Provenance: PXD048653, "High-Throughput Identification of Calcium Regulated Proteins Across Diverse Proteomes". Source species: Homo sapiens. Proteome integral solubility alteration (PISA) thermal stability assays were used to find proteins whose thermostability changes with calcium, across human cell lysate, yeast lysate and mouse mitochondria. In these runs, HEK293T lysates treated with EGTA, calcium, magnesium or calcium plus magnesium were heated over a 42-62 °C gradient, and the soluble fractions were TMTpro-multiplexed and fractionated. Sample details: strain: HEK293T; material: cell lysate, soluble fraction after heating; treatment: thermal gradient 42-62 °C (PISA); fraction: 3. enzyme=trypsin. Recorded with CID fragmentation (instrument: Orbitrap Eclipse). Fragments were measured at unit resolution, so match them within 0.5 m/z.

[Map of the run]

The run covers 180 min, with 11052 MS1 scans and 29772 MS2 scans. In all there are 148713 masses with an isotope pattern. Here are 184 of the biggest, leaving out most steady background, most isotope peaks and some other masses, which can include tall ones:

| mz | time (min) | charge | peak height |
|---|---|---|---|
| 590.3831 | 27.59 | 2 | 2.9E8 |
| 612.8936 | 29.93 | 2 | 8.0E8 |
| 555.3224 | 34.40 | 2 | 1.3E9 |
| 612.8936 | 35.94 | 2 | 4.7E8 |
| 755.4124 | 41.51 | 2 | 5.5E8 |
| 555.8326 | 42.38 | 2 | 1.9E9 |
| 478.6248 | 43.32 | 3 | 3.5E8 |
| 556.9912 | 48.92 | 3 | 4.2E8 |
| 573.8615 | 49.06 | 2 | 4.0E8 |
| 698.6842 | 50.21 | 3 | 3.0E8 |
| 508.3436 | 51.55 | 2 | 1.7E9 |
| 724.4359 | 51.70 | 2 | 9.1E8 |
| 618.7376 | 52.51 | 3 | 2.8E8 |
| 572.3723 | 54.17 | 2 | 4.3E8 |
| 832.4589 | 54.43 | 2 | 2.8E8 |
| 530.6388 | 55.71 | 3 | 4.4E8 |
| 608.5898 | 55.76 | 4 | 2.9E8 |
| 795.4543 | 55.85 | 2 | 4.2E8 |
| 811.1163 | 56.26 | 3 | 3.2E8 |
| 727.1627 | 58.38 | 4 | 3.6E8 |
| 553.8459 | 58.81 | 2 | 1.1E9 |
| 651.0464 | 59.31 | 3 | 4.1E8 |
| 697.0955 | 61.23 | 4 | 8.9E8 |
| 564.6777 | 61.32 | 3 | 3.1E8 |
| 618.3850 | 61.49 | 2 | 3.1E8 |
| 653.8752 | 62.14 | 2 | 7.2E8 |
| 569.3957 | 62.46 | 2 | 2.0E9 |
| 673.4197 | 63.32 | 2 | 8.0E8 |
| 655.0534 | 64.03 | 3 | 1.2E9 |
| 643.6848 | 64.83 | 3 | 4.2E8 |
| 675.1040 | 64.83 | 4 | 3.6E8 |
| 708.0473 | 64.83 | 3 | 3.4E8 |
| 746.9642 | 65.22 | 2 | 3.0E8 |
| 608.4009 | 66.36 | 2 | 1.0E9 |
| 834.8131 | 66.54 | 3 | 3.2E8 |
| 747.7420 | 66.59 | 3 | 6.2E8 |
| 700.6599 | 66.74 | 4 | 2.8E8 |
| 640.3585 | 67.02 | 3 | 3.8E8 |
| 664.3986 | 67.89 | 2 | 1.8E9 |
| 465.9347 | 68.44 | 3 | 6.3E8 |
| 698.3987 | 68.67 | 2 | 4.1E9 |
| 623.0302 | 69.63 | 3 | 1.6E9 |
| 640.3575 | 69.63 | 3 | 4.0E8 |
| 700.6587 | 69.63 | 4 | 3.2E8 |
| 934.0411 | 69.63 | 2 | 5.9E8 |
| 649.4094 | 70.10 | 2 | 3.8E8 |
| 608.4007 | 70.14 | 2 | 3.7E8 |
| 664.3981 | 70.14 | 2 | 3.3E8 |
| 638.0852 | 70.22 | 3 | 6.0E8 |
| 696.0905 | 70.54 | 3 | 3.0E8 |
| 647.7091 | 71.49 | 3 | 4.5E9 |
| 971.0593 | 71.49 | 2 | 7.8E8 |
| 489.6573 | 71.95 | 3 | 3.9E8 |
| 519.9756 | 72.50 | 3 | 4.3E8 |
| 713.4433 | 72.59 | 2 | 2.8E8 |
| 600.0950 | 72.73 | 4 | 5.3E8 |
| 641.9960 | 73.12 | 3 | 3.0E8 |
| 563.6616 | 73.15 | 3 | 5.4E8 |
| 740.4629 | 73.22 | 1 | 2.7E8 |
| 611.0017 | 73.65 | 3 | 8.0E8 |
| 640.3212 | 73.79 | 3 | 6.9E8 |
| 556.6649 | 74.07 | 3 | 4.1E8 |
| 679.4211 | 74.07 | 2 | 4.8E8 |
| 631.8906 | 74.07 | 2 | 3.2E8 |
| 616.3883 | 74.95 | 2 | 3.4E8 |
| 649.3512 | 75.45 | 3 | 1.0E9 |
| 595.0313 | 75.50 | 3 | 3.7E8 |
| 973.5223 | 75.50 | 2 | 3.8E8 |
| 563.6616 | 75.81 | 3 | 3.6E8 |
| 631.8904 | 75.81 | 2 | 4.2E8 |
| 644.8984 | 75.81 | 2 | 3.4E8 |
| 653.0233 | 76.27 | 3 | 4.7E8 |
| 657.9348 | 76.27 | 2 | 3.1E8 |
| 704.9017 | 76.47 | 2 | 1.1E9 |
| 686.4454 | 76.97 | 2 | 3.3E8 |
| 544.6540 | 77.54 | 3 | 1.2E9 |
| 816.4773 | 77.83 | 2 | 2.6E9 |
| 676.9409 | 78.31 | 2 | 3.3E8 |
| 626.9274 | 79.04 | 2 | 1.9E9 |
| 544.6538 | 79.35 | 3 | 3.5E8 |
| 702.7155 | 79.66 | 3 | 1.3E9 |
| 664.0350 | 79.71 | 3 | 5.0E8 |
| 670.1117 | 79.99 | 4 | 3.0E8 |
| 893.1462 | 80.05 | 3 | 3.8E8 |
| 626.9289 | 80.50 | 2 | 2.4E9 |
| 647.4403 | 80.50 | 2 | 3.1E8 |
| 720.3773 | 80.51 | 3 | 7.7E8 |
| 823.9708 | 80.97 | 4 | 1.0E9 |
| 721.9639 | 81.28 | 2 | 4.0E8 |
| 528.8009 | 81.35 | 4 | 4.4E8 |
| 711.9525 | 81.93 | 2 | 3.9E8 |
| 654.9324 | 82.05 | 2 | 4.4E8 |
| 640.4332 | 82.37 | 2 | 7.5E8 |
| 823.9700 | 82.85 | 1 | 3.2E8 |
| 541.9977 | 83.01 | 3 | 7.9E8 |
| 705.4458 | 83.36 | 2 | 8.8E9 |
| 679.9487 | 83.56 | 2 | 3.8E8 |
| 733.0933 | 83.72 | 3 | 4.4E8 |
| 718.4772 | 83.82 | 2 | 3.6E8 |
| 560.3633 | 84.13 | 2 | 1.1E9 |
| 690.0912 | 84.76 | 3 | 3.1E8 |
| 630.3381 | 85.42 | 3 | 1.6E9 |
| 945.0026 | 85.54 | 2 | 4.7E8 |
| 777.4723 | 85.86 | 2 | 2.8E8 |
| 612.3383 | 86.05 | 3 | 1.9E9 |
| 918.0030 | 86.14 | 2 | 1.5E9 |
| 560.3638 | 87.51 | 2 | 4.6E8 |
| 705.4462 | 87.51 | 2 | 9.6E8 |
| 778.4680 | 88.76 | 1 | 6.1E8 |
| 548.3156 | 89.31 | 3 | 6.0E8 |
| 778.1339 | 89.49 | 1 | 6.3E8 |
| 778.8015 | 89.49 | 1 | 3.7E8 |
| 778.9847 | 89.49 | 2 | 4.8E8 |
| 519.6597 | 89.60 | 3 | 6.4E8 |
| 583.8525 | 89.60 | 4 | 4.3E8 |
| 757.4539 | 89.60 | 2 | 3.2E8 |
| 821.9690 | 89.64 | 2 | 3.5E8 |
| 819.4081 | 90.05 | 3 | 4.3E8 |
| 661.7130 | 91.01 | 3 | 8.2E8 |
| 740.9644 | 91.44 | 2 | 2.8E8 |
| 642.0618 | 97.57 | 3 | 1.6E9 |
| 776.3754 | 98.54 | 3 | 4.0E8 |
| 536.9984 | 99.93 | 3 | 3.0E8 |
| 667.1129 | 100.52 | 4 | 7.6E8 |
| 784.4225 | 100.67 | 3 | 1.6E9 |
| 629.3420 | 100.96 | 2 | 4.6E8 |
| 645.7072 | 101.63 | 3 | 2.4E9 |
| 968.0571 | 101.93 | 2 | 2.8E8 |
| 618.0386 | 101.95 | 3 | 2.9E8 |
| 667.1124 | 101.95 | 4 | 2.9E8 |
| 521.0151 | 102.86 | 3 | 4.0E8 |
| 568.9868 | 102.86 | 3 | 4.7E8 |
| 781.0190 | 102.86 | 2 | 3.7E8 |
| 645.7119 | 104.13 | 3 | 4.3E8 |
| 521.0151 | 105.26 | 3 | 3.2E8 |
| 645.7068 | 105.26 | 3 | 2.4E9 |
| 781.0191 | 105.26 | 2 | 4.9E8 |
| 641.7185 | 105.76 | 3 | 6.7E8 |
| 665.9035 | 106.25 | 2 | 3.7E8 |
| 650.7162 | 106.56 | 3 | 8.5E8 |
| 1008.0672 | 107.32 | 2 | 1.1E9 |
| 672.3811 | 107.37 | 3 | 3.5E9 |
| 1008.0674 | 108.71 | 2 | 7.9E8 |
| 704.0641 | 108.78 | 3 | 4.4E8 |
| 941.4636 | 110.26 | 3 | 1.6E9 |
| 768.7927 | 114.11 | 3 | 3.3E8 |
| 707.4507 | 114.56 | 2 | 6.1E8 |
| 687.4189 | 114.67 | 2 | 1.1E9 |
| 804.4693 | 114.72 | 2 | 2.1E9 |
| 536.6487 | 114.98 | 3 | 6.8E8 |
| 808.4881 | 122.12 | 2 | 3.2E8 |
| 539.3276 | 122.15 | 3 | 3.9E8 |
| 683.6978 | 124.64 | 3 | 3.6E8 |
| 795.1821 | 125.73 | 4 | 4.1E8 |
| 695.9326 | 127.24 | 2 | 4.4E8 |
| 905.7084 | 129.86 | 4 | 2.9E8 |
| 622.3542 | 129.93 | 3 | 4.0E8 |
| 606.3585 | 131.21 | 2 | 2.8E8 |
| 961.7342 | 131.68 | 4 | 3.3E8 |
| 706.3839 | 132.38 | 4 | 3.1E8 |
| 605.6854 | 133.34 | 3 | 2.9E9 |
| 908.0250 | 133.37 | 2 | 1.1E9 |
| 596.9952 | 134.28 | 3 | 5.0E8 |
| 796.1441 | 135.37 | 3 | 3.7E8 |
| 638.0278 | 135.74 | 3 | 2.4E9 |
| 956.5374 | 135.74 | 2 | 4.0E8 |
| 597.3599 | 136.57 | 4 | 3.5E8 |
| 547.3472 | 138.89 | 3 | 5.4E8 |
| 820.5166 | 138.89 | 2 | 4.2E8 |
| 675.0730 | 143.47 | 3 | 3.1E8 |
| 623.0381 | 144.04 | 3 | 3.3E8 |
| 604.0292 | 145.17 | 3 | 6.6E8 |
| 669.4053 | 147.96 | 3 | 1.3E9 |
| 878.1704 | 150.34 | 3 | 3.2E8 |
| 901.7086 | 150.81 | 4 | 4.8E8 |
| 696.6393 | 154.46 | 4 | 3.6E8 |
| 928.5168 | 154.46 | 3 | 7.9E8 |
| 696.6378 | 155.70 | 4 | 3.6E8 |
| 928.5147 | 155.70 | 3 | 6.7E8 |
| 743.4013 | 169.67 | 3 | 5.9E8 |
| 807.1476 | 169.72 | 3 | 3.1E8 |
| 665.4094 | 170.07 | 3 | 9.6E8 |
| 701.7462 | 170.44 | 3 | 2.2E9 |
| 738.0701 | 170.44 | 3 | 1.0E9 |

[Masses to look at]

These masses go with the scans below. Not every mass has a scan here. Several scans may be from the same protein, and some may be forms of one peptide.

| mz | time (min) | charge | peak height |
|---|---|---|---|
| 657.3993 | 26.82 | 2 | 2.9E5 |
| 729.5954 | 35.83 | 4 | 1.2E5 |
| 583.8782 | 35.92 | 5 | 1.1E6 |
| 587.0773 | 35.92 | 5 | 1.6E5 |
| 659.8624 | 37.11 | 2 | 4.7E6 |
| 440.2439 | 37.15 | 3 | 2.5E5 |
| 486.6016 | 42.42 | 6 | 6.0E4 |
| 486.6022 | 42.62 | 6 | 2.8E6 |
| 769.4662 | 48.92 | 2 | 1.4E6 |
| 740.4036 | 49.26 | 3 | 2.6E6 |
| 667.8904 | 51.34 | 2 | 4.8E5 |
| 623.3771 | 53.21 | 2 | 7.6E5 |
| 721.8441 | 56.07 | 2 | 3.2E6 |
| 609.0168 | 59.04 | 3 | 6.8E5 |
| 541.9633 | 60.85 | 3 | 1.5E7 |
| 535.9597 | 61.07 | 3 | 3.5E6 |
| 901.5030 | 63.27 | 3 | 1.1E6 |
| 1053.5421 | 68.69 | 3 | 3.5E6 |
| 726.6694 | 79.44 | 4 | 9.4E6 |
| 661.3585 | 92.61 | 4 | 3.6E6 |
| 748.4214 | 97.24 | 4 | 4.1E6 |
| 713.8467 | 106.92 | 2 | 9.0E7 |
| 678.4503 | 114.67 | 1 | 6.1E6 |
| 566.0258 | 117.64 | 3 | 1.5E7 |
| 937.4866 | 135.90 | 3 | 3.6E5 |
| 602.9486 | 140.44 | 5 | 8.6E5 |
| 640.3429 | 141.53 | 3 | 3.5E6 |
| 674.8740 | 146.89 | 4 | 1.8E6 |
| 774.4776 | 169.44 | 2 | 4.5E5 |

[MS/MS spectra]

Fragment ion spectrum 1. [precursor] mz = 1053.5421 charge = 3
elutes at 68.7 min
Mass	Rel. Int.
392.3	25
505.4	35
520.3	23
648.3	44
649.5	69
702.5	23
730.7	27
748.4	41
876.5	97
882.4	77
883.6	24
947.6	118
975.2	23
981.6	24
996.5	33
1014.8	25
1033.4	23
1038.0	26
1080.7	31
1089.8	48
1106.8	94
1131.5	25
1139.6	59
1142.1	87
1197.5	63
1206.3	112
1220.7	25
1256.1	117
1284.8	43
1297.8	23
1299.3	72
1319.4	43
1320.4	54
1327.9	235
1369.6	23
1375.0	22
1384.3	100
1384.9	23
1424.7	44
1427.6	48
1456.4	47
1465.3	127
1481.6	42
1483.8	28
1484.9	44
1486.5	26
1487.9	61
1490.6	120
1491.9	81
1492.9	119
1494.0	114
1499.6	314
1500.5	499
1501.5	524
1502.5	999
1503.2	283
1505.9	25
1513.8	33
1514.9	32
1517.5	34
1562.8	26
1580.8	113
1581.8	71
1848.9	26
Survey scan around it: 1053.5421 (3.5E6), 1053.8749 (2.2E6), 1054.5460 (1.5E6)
Sequence: [TMTpro]-SLGSVQAPSYGARPVSSAASVYAGAGGSGSR 99%
Matched peaks: b1 392.3, b2 505.4, y6 520.3, y8 648.3, b5 748.4, b6 876.5, y10 882.4, b7 947.6, b17(2+) 975.2, y11 981.6, y22(2+) 1014.8, b20-18(2+) 1080.7, b20(2+) 1089.8, y24(2+) 1106.8, b9 1131.5, y13 1139.6, y25(2+) 1142.1, y26(2+) 1206.3, b22(2+) 1220.7, b23(2+) or y27(2+) 1256.1, b24(2+) 1284.8, y28(2+) 1299.3, b25(2+) 1320.4, y29(2+) 1327.9, y30(2+) 1384.3, b30(2+) 1492.9, y18-18 1562.8, y18 1580.8, y18 iso1 1581.8

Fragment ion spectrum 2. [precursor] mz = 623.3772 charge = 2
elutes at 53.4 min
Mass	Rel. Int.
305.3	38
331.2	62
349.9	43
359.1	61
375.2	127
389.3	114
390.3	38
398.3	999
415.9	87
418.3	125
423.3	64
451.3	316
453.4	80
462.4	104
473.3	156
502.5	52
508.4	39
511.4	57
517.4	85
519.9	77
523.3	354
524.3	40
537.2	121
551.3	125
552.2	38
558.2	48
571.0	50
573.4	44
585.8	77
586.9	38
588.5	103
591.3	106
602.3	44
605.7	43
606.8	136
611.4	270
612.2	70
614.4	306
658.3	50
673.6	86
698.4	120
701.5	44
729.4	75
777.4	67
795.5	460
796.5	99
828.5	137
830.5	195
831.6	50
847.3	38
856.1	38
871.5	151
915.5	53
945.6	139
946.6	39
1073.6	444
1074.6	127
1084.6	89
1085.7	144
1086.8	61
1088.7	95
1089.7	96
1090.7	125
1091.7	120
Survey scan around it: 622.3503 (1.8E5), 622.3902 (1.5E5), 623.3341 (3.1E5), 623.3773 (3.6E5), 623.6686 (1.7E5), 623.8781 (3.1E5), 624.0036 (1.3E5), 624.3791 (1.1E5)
Sequence: [TMTpro]-LVAPADLSR 90%
Matched peaks: y3 375.2, b1 418.3, y4-17 473.3, b2 517.4, b3 588.5, p-18(2+) 614.4, y6 658.3, y7 729.4, y8 828.5, b6 871.5

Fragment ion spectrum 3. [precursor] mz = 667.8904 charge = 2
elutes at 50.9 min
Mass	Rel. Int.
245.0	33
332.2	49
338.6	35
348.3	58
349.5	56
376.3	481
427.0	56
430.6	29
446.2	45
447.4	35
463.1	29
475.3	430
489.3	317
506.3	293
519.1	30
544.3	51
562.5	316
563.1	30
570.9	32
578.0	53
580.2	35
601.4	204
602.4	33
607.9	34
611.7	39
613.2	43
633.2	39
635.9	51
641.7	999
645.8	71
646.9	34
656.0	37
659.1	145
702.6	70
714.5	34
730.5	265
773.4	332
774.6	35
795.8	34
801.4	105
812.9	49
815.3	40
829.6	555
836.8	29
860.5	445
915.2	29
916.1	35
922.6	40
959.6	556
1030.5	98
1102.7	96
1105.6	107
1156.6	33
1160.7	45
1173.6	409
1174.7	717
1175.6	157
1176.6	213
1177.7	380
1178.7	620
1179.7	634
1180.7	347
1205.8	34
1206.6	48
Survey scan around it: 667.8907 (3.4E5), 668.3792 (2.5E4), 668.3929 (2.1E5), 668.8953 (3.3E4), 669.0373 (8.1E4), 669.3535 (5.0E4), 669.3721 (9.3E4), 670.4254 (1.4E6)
Sequence: [TMTpro]-AVSPAVPFSR 99%
Matched peaks: a1 348.3, b1 376.3, b2 475.3, y4-17 489.3, y4 506.3, b3-18 544.3, b3 562.5, p-18(2+) 659.1, b5 730.5, y7 773.4, y7 iso1 774.6, b6 829.6, y8 860.5, y9 959.6, b9 1160.7

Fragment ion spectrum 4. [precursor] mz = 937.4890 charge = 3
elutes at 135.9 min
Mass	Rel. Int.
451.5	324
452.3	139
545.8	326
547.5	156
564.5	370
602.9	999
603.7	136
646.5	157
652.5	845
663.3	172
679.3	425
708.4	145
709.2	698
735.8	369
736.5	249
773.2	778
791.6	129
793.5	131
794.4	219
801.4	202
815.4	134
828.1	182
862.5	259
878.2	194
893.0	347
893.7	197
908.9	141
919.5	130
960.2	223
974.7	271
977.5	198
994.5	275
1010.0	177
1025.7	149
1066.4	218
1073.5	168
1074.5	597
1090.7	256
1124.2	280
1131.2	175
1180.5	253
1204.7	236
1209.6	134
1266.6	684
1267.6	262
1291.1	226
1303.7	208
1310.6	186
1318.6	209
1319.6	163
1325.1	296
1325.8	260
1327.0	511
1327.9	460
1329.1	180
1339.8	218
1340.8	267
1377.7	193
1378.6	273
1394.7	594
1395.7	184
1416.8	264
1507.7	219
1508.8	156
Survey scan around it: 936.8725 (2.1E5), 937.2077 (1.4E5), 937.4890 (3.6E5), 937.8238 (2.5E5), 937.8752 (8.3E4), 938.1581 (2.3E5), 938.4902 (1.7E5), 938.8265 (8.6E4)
Sequence: [TMTpro]-RSSNEVLNVIQGNTTVDELMMR 99%
Matched peaks: b7(2+) 545.8, b8(2+) 602.9, b9(2+) 652.5, y5 679.3, b10(2+) 709.2, b11(2+) 773.2, y6 794.4, b12(2+) 801.4, b6 977.5, y8 994.5, b7 1090.7, b18(2+) 1131.2, b8 1204.7, y10 1209.6, y11 1266.6, y11 iso1 1267.6, b9 1303.7, b21(2+) 1318.6, y12 1394.7, y12 iso1 1395.7, b10 1416.8, y13 1507.7, y13 iso1 1508.8

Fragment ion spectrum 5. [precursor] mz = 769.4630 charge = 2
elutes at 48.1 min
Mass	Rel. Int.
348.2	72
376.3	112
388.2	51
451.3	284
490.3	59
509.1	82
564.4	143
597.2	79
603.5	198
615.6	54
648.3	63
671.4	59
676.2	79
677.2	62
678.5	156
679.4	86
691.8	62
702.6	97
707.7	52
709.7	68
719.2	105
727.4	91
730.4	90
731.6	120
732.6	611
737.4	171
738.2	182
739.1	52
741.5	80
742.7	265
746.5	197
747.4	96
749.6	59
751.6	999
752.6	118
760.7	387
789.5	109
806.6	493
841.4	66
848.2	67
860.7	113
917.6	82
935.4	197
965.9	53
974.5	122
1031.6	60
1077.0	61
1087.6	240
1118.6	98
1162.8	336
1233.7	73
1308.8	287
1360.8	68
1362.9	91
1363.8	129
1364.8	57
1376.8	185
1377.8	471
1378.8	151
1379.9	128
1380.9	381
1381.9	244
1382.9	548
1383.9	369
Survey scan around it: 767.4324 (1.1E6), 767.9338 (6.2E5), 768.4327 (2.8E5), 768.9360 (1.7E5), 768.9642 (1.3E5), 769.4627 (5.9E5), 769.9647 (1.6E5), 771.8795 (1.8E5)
Sequence: [TMTpro]-ANLEGANLK[TMTpro] 99%
Matched peaks: a1 348.2, b1 376.3, y1 451.3, b2 490.3, y2 564.4, b3 603.5, y3 678.5, y3 iso1 679.4, y4-18 731.6, b4 732.6, y4 749.6, p-18(2+) 760.7, b5 789.5, y5 806.6, y6-18 917.6, b7 974.5, y7-17 1031.6, b8 1087.6, y8 1162.8

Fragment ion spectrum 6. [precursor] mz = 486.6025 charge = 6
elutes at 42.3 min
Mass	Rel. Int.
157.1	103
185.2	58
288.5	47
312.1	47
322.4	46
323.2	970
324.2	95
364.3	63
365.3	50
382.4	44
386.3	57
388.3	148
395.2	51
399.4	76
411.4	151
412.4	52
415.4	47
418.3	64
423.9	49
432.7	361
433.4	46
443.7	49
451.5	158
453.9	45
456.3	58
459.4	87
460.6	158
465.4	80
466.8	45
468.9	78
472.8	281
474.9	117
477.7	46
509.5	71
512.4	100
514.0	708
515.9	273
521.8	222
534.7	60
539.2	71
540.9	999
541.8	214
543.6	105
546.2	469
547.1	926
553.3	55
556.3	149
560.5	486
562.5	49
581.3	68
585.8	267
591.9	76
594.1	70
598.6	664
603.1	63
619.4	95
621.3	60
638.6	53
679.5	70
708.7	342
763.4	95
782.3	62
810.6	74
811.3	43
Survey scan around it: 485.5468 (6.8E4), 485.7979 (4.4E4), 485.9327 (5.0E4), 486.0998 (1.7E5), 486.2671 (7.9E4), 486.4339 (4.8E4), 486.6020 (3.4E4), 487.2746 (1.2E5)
Sequence: [TMTpro]-ALSTGEK[TMTpro]GFGYK[TMTpro]GSC[Carbamidomethyl]FHR 95%
Matched peaks: y2 312.1, y3 459.4, y9(3+) 472.8, y10(3+) 521.8, y11(3+) 540.9, y7(2+) 598.6, y4 619.4, y9(2+) 708.7, y6 763.4, y11(2+) 810.6

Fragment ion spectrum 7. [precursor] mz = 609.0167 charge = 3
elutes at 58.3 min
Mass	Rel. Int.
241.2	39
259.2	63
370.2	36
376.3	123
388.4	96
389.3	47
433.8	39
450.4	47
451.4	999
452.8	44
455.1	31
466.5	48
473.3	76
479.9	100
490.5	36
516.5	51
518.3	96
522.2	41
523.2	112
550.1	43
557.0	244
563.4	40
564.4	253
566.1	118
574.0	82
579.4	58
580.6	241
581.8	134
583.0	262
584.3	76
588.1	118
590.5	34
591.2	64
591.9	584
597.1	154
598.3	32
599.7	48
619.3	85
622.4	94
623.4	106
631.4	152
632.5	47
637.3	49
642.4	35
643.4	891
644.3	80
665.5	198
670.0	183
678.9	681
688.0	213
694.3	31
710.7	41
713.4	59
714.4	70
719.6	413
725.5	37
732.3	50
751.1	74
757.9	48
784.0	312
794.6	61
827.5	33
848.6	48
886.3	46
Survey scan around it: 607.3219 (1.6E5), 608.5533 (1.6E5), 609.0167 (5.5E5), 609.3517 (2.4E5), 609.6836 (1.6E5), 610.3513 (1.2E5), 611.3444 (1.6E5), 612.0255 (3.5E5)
Sequence: [TMTpro]-APGIPSGM[Oxidation]ETLK[TMTpro] 99%
Matched peaks: b1 376.3, y1 451.4, b2 473.3, b8(2+) 516.5, y2 564.4, y8-18(2+) 583.0, y8(2+) 591.9, b10-18(2+) 622.4, b10(2+) 631.4, b4 643.4, b4 iso1 644.3, y3 665.5, b11-18(2+) 678.9, b11(2+) 688.0, y11(2+) 725.5, y4 794.6, b6 827.5

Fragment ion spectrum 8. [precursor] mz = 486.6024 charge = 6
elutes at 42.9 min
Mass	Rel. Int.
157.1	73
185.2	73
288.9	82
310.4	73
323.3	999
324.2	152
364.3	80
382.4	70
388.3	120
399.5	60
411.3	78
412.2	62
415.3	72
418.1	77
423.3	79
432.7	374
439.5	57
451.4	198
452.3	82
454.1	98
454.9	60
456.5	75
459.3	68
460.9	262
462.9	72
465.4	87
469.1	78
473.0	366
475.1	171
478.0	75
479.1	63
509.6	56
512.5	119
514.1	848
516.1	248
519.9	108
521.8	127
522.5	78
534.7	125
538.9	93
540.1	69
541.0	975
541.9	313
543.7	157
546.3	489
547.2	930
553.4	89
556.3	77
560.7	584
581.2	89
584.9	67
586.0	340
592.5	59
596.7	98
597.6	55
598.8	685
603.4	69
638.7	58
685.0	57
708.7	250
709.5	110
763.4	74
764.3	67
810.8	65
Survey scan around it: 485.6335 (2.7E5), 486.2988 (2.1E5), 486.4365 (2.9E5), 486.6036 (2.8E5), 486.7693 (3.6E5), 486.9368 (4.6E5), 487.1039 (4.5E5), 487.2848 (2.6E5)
Same precursor as scan 6. Shared peaks include scan 6's y3, y6, y9(2+), y9(3+), y10(3+) and y11(3+).
Sequence: [TMTpro]-ALSTGEK[TMTpro]GFGYK[TMTpro]GSC[Carbamidomethyl]FHR 95%
Matched peaks: b3(2+) 288.9, y3 459.3, y9(3+) 473.0, y10(3+) 521.8, y11(3+) 541.0, y9(2+) 708.7, y6 763.4

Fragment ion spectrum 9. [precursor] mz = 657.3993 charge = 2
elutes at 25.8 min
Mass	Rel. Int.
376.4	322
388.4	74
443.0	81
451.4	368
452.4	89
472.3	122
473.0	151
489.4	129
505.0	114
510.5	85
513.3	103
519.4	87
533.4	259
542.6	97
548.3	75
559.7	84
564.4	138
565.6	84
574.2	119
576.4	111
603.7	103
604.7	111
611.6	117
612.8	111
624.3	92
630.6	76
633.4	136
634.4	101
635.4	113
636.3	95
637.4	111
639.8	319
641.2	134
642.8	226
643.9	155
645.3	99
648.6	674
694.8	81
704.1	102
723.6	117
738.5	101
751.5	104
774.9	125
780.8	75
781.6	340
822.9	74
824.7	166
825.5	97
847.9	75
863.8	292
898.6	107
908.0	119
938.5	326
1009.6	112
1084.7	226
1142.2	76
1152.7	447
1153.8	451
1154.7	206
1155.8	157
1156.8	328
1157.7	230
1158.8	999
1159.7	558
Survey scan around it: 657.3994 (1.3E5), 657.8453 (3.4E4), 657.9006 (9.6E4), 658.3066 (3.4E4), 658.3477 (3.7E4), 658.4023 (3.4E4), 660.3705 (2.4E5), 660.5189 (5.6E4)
Sequence: [TMTpro]-ALSTGEK[TMTpro] 90%
Matched peaks: b1 376.4, y1 451.4, y1 iso1 452.4, b2 489.4, a3 548.3, b3 576.4, y3 637.4, p-18(2+) 648.6, y4 738.5, y6 938.5

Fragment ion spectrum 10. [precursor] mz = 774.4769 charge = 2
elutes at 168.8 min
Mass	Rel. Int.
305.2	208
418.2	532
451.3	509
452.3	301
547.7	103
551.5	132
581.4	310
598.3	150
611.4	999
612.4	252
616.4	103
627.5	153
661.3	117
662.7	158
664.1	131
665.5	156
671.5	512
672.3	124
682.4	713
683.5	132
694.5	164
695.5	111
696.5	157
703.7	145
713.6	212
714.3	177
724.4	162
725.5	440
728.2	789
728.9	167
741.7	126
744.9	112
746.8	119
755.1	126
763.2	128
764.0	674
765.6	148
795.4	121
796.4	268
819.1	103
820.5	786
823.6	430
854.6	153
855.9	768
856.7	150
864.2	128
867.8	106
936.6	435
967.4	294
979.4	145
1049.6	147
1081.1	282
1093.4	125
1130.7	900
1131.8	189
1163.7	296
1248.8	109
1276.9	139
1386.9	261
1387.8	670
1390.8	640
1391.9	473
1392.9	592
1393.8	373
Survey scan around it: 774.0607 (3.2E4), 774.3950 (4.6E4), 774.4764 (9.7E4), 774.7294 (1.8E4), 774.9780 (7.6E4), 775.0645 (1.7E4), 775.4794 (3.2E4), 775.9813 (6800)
Sequence: [TMTpro]-LYIELLNLPR 99%
Matched peaks: b1 418.2, b2 581.4, b3 694.5, y6 725.5, p-18(2+) 765.6, a4 795.4, b4 823.6, y7 854.6, b5 936.6, y8 967.4, b6 1049.6, y9 1130.7, y9 iso1 1131.8, b7 1163.7, b8 1276.9

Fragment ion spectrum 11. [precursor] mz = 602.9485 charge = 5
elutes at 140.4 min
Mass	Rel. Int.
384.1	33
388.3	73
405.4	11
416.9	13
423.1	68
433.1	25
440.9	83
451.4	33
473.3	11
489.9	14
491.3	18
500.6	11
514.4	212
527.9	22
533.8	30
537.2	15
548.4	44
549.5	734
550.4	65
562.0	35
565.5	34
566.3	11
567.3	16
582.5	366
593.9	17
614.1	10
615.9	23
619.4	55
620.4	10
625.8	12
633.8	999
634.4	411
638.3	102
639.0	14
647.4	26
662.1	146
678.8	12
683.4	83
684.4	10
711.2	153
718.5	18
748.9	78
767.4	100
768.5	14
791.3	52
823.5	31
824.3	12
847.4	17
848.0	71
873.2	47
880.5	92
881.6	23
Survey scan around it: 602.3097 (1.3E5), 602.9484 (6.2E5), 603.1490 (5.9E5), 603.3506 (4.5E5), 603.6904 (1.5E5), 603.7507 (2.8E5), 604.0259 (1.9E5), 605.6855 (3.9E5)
Sequence: [TMTpro]-VSFELFADK[TMTpro]VPK[TMTpro]TAENFR 90%
Matched peaks: b5(2+) 440.9, b6(2+) 514.4, y4 565.5, y8(2+) 633.8, b3 638.3, y12(3+) 662.1, y9(2+) 683.4, y13(3+) 711.2, b4 767.4, b4 iso1 768.5, b9(2+) 823.5, b10(2+) 873.2, b5 880.5, b5 iso1 881.6

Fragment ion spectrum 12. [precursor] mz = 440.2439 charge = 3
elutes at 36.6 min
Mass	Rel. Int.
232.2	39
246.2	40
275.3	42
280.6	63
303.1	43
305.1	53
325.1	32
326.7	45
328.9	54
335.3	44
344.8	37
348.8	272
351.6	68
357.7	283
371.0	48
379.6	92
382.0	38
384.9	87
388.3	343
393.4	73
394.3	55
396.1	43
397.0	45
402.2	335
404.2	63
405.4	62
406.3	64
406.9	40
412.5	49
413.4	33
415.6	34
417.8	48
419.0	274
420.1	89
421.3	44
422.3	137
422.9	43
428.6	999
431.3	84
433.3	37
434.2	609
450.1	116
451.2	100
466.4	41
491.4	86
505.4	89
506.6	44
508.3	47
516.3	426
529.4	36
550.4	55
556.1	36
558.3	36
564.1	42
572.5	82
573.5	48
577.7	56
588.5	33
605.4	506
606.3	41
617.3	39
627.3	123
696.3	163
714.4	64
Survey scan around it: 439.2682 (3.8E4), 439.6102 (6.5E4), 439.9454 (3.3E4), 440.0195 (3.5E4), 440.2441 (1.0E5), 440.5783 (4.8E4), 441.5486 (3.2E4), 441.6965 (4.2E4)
Sequence: [TMTpro]-WNPTQNVR 98%
Matched peaks: y6-18(2+) 348.8, y6(2+) 357.7, y3 388.3, b4(2+) 402.2, p-18(3+) 434.2, b1 491.4, y4 516.3, b2 605.4, b2 iso1 606.3, y5 617.3, y6 714.4

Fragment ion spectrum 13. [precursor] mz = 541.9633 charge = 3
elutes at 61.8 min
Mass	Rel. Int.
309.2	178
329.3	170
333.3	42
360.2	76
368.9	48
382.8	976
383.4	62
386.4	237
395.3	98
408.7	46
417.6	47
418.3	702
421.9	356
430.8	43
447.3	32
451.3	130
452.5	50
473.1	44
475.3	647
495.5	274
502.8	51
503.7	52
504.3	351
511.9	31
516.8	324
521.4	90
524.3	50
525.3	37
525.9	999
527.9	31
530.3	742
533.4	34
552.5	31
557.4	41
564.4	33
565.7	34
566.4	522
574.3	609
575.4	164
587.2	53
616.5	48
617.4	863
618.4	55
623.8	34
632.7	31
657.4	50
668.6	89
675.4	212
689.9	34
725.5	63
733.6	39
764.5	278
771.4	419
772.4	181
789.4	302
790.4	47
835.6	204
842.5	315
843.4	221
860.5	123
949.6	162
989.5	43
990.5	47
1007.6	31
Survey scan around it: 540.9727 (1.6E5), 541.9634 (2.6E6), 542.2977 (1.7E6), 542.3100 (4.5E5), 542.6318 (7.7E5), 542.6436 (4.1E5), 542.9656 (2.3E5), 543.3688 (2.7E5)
Sequence: [TMTpro]-AQIFANTVDNAR 99%
Matched peaks: b3(2+) 309.2, y6-18(2+) 329.3, y3 360.2, y7-18(2+) 386.4, y7(2+) 395.3, y8(2+) 430.8, y4 or b6(2+) 475.3, y9-18(2+) 495.5, b2 or y9(2+) 504.3, b7-18(2+) 516.8, b7(2+) 525.9, b8-18(2+) 566.4, y5 574.3, b3 617.4, b3 iso1 618.4, y6-18 657.4, y6 675.4, b10(2+) 689.9, b11(2+) 725.5, b4 764.5, y7 789.4, y7 iso1 790.4, b5 835.6, y8 860.5, b6 949.6, y9-18 989.5, y9-17 990.5, y9 1007.6

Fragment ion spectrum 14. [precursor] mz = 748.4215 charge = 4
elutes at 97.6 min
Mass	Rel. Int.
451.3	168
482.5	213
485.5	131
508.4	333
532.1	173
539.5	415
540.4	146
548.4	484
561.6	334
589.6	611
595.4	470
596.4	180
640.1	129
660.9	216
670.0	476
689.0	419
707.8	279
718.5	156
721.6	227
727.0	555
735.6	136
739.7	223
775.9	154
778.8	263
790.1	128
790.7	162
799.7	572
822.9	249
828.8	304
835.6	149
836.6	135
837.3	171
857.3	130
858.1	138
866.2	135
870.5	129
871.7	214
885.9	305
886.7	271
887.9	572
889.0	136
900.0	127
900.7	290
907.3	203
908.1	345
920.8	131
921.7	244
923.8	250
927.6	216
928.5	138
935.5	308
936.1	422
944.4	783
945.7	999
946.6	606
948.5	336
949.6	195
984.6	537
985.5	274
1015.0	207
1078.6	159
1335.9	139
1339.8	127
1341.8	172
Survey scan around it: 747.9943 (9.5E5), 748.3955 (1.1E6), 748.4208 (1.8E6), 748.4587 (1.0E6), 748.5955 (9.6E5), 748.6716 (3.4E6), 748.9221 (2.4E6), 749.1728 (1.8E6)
Sequence: [TMTpro]-K[TMTpro]IIVDTYGGWGAHGGGAFSGK[TMTpro] 99%
Matched peaks: y1 451.3, b3(2+) 482.5, y2 508.4, b4(2+) 532.1, y9(2+) 561.6, b5(2+) 589.6, y3 595.4, y3 iso1 596.4, b6(2+) 640.1, b13(3+) 670.0, b14(3+) 689.0, y12(2+) 718.5, b7(2+) 721.6, b16(3+) 727.0, y14(2+) 775.9, b9(2+) 778.8, b18(3+) 799.7, b19(3+) 828.8, y15(2+) 857.3, y6 870.5, b10(2+) 871.7, b11(2+) 900.0, y16(2+) 907.3, y7 927.6, y7 iso1 928.5, b12(2+) 935.5, b3-18 945.7, b3-18 iso1 946.6, y8 984.6, y8 iso1 985.5

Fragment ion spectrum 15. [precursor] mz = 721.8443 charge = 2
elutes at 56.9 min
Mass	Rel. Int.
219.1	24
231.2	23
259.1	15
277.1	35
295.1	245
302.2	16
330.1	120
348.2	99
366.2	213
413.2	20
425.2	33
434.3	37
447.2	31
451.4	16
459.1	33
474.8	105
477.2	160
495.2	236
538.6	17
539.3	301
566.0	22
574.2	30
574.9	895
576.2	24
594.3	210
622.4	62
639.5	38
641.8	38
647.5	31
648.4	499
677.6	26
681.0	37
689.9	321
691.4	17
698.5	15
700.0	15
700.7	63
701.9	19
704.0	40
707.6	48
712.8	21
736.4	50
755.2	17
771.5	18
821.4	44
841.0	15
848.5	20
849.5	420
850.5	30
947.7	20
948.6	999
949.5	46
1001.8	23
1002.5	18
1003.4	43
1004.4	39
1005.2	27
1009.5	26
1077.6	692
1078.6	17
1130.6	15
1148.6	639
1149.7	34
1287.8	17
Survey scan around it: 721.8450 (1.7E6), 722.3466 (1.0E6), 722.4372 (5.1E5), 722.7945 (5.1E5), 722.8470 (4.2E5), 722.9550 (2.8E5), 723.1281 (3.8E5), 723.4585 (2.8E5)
Sequence: [TMTpro]-EGMNIVEAM[Oxidation]E 99%
Matched peaks: y2-18 277.1, y2 295.1, y3-18 348.2, y3 366.2, b1 434.3, y4-18 477.2, y4 495.2, y5-18 576.2, y5 594.3, b3 622.4, b4 736.4, y7 821.4, b5 849.5, b5 iso1 850.5, b6 948.6, b6 iso1 949.5, y9 1009.5, b7 1077.6, b7 iso1 1078.6, b8-18 1130.6, b8 1148.6, b8 iso1 1149.7

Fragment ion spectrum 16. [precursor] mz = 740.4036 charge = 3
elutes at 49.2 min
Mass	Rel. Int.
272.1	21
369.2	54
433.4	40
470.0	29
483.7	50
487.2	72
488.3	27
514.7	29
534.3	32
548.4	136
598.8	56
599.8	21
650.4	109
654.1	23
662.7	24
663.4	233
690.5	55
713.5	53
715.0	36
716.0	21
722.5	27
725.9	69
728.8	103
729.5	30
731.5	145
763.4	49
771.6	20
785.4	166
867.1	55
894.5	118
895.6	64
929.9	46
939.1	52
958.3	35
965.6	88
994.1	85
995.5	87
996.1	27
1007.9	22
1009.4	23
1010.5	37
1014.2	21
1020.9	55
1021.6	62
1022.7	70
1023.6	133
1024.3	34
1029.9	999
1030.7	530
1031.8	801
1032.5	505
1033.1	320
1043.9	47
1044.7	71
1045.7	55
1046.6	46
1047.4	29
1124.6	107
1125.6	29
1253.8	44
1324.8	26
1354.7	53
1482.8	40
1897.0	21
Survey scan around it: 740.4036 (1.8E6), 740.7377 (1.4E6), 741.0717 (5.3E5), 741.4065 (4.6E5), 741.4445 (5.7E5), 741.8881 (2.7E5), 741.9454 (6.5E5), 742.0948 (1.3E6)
Sequence: [TMTpro]-K[TMTpro]QTETEMLYGSAPR 99%
Matched peaks: y2 272.1, b2(2+) 433.4, y5 487.2, y5 iso1 488.3, b4(2+) 548.4, b5(2+) 598.8, y6 650.4, b6(2+) 663.4, b7(2+) 728.8, y7 763.4, b8(2+) 785.4, b9(2+) 867.1, y8 894.5, b11(2+) 939.1, b12-18(2+) 965.6, b13-18(2+) 1014.2, y9 1023.6, y10 1124.6, y10 iso1 1125.6, y11 1253.8, y12 1354.7, y13 1482.8

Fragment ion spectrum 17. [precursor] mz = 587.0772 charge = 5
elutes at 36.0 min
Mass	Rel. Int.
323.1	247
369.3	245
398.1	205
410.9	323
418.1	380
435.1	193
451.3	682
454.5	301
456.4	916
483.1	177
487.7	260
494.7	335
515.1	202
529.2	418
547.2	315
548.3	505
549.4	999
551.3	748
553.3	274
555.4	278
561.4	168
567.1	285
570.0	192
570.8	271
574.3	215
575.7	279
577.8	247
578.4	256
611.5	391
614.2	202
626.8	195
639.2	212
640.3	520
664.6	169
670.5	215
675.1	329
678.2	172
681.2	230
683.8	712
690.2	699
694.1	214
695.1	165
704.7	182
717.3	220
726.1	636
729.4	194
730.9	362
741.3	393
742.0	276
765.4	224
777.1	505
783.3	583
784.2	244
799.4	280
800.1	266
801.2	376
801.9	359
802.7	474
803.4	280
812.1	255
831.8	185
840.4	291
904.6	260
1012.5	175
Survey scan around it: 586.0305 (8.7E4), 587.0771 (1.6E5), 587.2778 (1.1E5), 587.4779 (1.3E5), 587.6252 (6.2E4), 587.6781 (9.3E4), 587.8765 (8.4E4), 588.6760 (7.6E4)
Sequence: [TMTpro]-EDDRSWQGTADGGMM[Oxidation]DRDHK[TMTpro] 55% / [TMTpro]-EDDRSWQGTADGGM[Oxidation]MDRDHK[TMTpro] 45%
Same sequence; the site is what is uncertain.
Matched peaks, taking the likeliest candidate: b4(2+) 410.9, y1 451.3, b5(2+) 454.5, y10(3+) 494.7, b6(2+) 547.2, b2 549.4, y6(2+) 561.4, b7(2+) 611.5, y7(2+) 626.8, b9(2+) 690.2, b10(2+) 726.1, y10(2+) 741.3, y11(2+) 777.1, b11(2+) 783.3, b12(2+) 812.1, b13(2+) 840.4

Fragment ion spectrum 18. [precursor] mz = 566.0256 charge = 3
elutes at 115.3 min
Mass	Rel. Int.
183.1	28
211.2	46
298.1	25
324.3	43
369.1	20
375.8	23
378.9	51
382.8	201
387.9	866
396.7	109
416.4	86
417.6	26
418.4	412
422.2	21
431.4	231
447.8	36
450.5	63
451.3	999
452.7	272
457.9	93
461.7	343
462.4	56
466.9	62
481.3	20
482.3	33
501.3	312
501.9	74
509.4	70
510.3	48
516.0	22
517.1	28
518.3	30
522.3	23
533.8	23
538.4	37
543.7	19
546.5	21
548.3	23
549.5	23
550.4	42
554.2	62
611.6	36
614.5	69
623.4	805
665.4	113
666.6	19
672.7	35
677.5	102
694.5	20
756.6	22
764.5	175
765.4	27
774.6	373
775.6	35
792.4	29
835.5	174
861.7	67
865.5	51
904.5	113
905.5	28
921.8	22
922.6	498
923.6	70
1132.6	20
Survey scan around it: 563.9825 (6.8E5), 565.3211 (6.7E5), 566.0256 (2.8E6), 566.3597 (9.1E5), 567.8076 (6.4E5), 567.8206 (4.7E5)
Sequence: [TMTpro]-GVGFVASPLLK[TMTpro] 99%
Matched peaks: b5(2+) 382.8, y4(2+) 387.9, b6(2+) 418.4, y5(2+) 431.4, y1 451.3, b7-18(2+) 452.7, y6-18(2+) 457.9, b7(2+) 461.7, y6(2+) 466.9, b8-18(2+) 501.3, b3 518.3, y2-18 546.5, b10-18(2+) 614.5, b10(2+) 623.4, b4 665.4, b4 iso1 666.6, y3 677.5, y4-18 756.6, b5 764.5, b5 iso1 765.4, y4 774.6, y4 iso1 775.6, b6 835.5, y5 861.7, b7-18 904.5, b7-18 iso1 905.5, b7 922.6, b7 iso1 923.6, b9 1132.6

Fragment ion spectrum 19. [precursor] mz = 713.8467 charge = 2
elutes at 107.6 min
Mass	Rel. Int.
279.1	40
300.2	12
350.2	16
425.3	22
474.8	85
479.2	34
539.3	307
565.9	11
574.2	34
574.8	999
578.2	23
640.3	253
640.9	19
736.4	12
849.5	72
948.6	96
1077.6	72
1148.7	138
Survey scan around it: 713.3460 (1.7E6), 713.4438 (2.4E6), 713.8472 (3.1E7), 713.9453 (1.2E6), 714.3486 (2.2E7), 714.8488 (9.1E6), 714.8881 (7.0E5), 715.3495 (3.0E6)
Relative to scan 15, the neutral mass is about 16.00 Da lighter. Recurring here: scan 15's b4, b5, b6, b7 and b8. Moved by the same mass: that scan's y2 to 279.1, y3 to 350.2, y4 to 479.2, y5 to 578.2.
Sequence: [TMTpro]-EGMNIVEAME 99%
Matched peaks: y2 279.1, y3 350.2, y4 479.2, y5 578.2, b4 736.4, b5 849.5, b6 948.6, b7 1077.6, b8 1148.7

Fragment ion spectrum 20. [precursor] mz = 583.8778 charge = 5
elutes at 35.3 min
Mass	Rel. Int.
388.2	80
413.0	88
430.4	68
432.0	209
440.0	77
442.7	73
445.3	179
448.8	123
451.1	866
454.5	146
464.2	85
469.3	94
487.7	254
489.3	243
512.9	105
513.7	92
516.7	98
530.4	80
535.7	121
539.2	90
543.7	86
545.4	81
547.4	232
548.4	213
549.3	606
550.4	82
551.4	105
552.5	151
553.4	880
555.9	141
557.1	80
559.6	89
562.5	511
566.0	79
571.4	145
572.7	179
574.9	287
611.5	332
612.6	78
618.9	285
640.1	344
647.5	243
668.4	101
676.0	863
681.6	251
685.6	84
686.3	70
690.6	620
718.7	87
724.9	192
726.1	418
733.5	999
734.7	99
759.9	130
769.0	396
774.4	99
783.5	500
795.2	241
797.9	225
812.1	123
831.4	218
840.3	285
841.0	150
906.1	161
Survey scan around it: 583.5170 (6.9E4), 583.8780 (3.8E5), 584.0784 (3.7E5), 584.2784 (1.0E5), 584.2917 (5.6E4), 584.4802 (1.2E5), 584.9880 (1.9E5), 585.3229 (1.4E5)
Sequence: [TMTpro]-EDDRSWQGTADGGMMDRDHK[TMTpro] 99%
Matched peaks: y4(2+) 430.4, y1 451.1, b2 549.3, b2 iso1 550.4, y6(2+) 553.4, b7(2+) 611.5, b8(2+) 640.1, y9(2+) 676.0, y3-17 686.3, b9(2+) 690.6, b10(2+) 726.1, y10(2+) 733.5, y11(2+) 769.0, b11(2+) 783.5, b12(2+) 812.1, b14(2+) 906.1

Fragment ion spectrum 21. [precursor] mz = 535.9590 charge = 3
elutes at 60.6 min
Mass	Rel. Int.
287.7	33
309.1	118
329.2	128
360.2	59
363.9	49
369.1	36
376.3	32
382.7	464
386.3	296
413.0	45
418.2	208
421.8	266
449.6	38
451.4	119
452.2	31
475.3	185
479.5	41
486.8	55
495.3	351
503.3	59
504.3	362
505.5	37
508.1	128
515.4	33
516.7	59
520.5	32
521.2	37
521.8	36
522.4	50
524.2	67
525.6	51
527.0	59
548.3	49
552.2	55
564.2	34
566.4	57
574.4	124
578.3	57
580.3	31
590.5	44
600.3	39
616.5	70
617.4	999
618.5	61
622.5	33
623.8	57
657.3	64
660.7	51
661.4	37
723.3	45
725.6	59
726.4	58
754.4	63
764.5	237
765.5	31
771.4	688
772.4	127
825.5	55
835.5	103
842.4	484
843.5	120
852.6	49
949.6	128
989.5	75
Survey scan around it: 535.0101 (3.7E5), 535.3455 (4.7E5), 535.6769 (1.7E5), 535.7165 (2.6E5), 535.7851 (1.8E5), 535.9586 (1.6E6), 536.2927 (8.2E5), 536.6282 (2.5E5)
Relative to scan 13, this peptide measures about 18.01 Da lighter. Recurring here: that scan's b3, b4, b5, b6, y3 and y5. Shifted by that mass, divided by the ion's charge: scan 13's y6 to 657.3, y7 to 771.4, y7(2+) to 386.3, y8 to 842.4, y8(2+) to 421.8.
Sequence: [TMTpro]-AQIFANT[Dehydrated]VDNAR 90%
Matched peaks: y6(2+) 329.2, y3 360.2, b1 376.3, b4(2+) 382.7, y7(2+) 386.3, y8(2+) 421.8, y4 475.3, y9(2+) 495.3, b2 504.3, b2 iso1 505.5, b7-18(2+) 508.1, y5 574.4, b3 617.4, b3 iso1 618.5, y6 657.3, b4 764.5, b4 iso1 765.5, y7 771.4, y7 iso1 772.4, b5 835.5, y8 842.4, y8 iso1 843.5, b6 949.6, y9 989.5

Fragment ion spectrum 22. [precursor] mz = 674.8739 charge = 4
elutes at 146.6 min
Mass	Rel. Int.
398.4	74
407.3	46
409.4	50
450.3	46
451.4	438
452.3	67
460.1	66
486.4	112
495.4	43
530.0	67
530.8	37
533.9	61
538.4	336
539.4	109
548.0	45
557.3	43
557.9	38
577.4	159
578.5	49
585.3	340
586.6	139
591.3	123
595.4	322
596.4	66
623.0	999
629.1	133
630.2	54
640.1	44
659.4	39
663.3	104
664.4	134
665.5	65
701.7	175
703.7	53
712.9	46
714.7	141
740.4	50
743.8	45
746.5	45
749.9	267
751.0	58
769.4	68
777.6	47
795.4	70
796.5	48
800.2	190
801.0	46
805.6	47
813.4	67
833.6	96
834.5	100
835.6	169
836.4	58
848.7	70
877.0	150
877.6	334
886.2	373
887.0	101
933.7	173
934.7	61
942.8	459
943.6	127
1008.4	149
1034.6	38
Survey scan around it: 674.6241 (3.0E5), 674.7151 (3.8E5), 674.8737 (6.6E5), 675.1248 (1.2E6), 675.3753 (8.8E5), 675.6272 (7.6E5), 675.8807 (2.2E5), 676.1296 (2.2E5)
Sequence: [TMTpro]-LQIPEEEREAVATIMSGSK[TMTpro] 99%
Matched peaks: y1 451.4, y1 iso1 452.3, y2 538.4, y2 iso1 539.4, y3-18 577.4, y3 595.4, y3 iso1 596.4, b3 659.4, y4-18 664.4, y4-18 iso1 665.5, b9(2+) 714.7, y12(2+) 777.6, b11(2+) 800.2, y5 813.4, b12(2+) 835.6, b13-18(2+) 877.0, b13(2+) 886.2, b14-18(2+) 933.7, b14(2+) 942.8, b15(2+) 1008.4

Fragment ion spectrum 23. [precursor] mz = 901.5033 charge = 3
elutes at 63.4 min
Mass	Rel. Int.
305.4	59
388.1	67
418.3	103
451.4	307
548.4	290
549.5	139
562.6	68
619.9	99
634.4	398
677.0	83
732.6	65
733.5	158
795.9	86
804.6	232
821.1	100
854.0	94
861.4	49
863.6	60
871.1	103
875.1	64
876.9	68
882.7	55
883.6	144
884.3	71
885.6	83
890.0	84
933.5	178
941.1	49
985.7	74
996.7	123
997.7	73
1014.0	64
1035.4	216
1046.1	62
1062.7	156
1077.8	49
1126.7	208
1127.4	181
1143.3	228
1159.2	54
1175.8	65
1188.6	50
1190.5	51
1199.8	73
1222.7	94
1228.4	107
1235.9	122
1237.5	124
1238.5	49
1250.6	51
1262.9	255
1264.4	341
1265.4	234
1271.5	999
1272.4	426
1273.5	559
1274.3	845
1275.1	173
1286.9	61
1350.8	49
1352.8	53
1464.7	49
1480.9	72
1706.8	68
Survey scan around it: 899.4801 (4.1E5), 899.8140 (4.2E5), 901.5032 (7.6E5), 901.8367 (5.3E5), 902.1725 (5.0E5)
Sequence: [TMTpro]-LTDVAEEC[Carbamidomethyl]QNNQLK[TMTpro]K[TMTpro] 99%
Matched peaks: b1 418.3, y1 451.4, y5(2+) 619.9, b3 634.4, y6(2+) 677.0, b4 733.5, b5 804.6, y8(2+) 821.1, b12(2+) 854.0, y2 883.6, y9(2+) 885.6, b6 933.5, y10-18(2+) 941.1, y11(2+) 985.7, y3 996.7, y3 iso1 997.7, y12(2+) 1035.4, b7 1062.7, b14(2+) 1126.7, y14(2+) 1143.3, b8 1222.7, b9 1350.8, y6 1352.8, b10 1464.7, y7 1480.9, b12 1706.8

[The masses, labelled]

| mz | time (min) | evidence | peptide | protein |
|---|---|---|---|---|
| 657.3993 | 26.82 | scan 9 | [TMTpro]-ALSTGEK[TMTpro] | PPIA (or a close relative) |
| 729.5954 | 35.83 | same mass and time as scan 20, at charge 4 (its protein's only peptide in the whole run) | [TMTpro]-EDDRSWQGTADGGMMDRDHK[TMTpro] | SAFB (rests on one peptide) |
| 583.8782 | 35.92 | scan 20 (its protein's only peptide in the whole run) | [TMTpro]-EDDRSWQGTADGGMMDRDHK[TMTpro] | SAFB (rests on one peptide) |
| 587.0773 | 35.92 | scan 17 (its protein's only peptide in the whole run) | [TMTpro]-EDDRSWQGTADGGMM[Oxidation]DRDHK[TMTpro] (site uncertain) | SAFB (rests on one peptide) |
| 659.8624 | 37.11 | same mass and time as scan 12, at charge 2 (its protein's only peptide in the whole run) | [TMTpro]-WNPTQNVR | UBE2R2 (or a close relative) (rests on one peptide) |
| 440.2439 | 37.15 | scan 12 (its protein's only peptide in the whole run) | [TMTpro]-WNPTQNVR | UBE2R2 (or a close relative) (rests on one peptide) |
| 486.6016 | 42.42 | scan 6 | [TMTpro]-ALSTGEK[TMTpro]GFGYK[TMTpro]GSC[Carbamidomethyl]FHR | PPIA |
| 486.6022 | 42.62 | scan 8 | [TMTpro]-ALSTGEK[TMTpro]GFGYK[TMTpro]GSC[Carbamidomethyl]FHR | PPIA |
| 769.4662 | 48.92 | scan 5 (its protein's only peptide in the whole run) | [TMTpro]-ANLEGANLK[TMTpro] | KCTD9 (rests on one peptide) |
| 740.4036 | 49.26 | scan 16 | [TMTpro]-K[TMTpro]QTETEMLYGSAPR | PRC1 |
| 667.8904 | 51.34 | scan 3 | [TMTpro]-AVSPAVPFSR | CIC |
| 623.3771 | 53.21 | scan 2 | [TMTpro]-LVAPADLSR | CIC |
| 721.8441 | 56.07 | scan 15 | [TMTpro]-EGMNIVEAM[Oxidation]E | PPIA |
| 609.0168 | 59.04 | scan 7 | [TMTpro]-APGIPSGM[Oxidation]ETLK[TMTpro] | SULT1A1 |
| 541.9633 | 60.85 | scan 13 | [TMTpro]-AQIFANTVDNAR | KRT18 (or a close relative) |
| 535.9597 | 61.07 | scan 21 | [TMTpro]-AQIFANT[Dehydrated]VDNAR | KRT18 (or a close relative) |
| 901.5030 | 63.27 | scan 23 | [TMTpro]-LTDVAEEC[Carbamidomethyl]QNNQLK[TMTpro]K[TMTpro] | PLCB1 |
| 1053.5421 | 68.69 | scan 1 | [TMTpro]-SLGSVQAPSYGARPVSSAASVYAGAGGSGSR | KRT18 (or a close relative) |
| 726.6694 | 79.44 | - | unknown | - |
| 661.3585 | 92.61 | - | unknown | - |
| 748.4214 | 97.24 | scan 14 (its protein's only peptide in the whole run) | [TMTpro]-K[TMTpro]IIVDTYGGWGAHGGGAFSGK[TMTpro] | MAT2A (or a close relative) (rests on one peptide) |
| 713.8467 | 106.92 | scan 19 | [TMTpro]-EGMNIVEAME | PPIA |
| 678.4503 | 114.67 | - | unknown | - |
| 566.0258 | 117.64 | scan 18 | [TMTpro]-GVGFVASPLLK[TMTpro] | ARSB |
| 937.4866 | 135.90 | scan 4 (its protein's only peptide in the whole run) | [TMTpro]-RSSNEVLNVIQGNTTVDELMMR | FAF1 (rests on one peptide) |
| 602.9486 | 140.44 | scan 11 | [TMTpro]-VSFELFADK[TMTpro]VPK[TMTpro]TAENFR | PPIA |
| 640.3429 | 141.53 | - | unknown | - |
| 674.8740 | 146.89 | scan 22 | [TMTpro]-LQIPEEEREAVATIMSGSK[TMTpro] | PRC1 |
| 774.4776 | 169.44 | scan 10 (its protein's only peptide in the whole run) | [TMTpro]-LYIELLNLPR | LIG4 (rests on one peptide) |

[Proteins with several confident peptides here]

- Scans 1, 13 and 21: 2 peptides of Keratin, type I cytoskeletal 18 (KRT18, P05783). These scans cover residues 15-45 and 138-149 of its 430 residues.
- Scans 2 and 3: 2 peptides of Protein capicua homolog (CIC, Q96RK0). These scans cover residues 583-591 and 766-775 of its 2517 residues.
- Scans 6, 8, 9, 11, 15 and 19: 4 peptides of Peptidyl-prolyl cis-trans isomerase A (PPIA, P62937). These scans cover residues 20-55 and 134-143 of its 165 residues. 1 of the peptides could also come from a close relative.
- Scans 16 and 22: 2 peptides of Protein regulator of cytokinesis 1 (PRC1, O43663). These scans cover residues 250-268 and 456-469 of its 620 residues.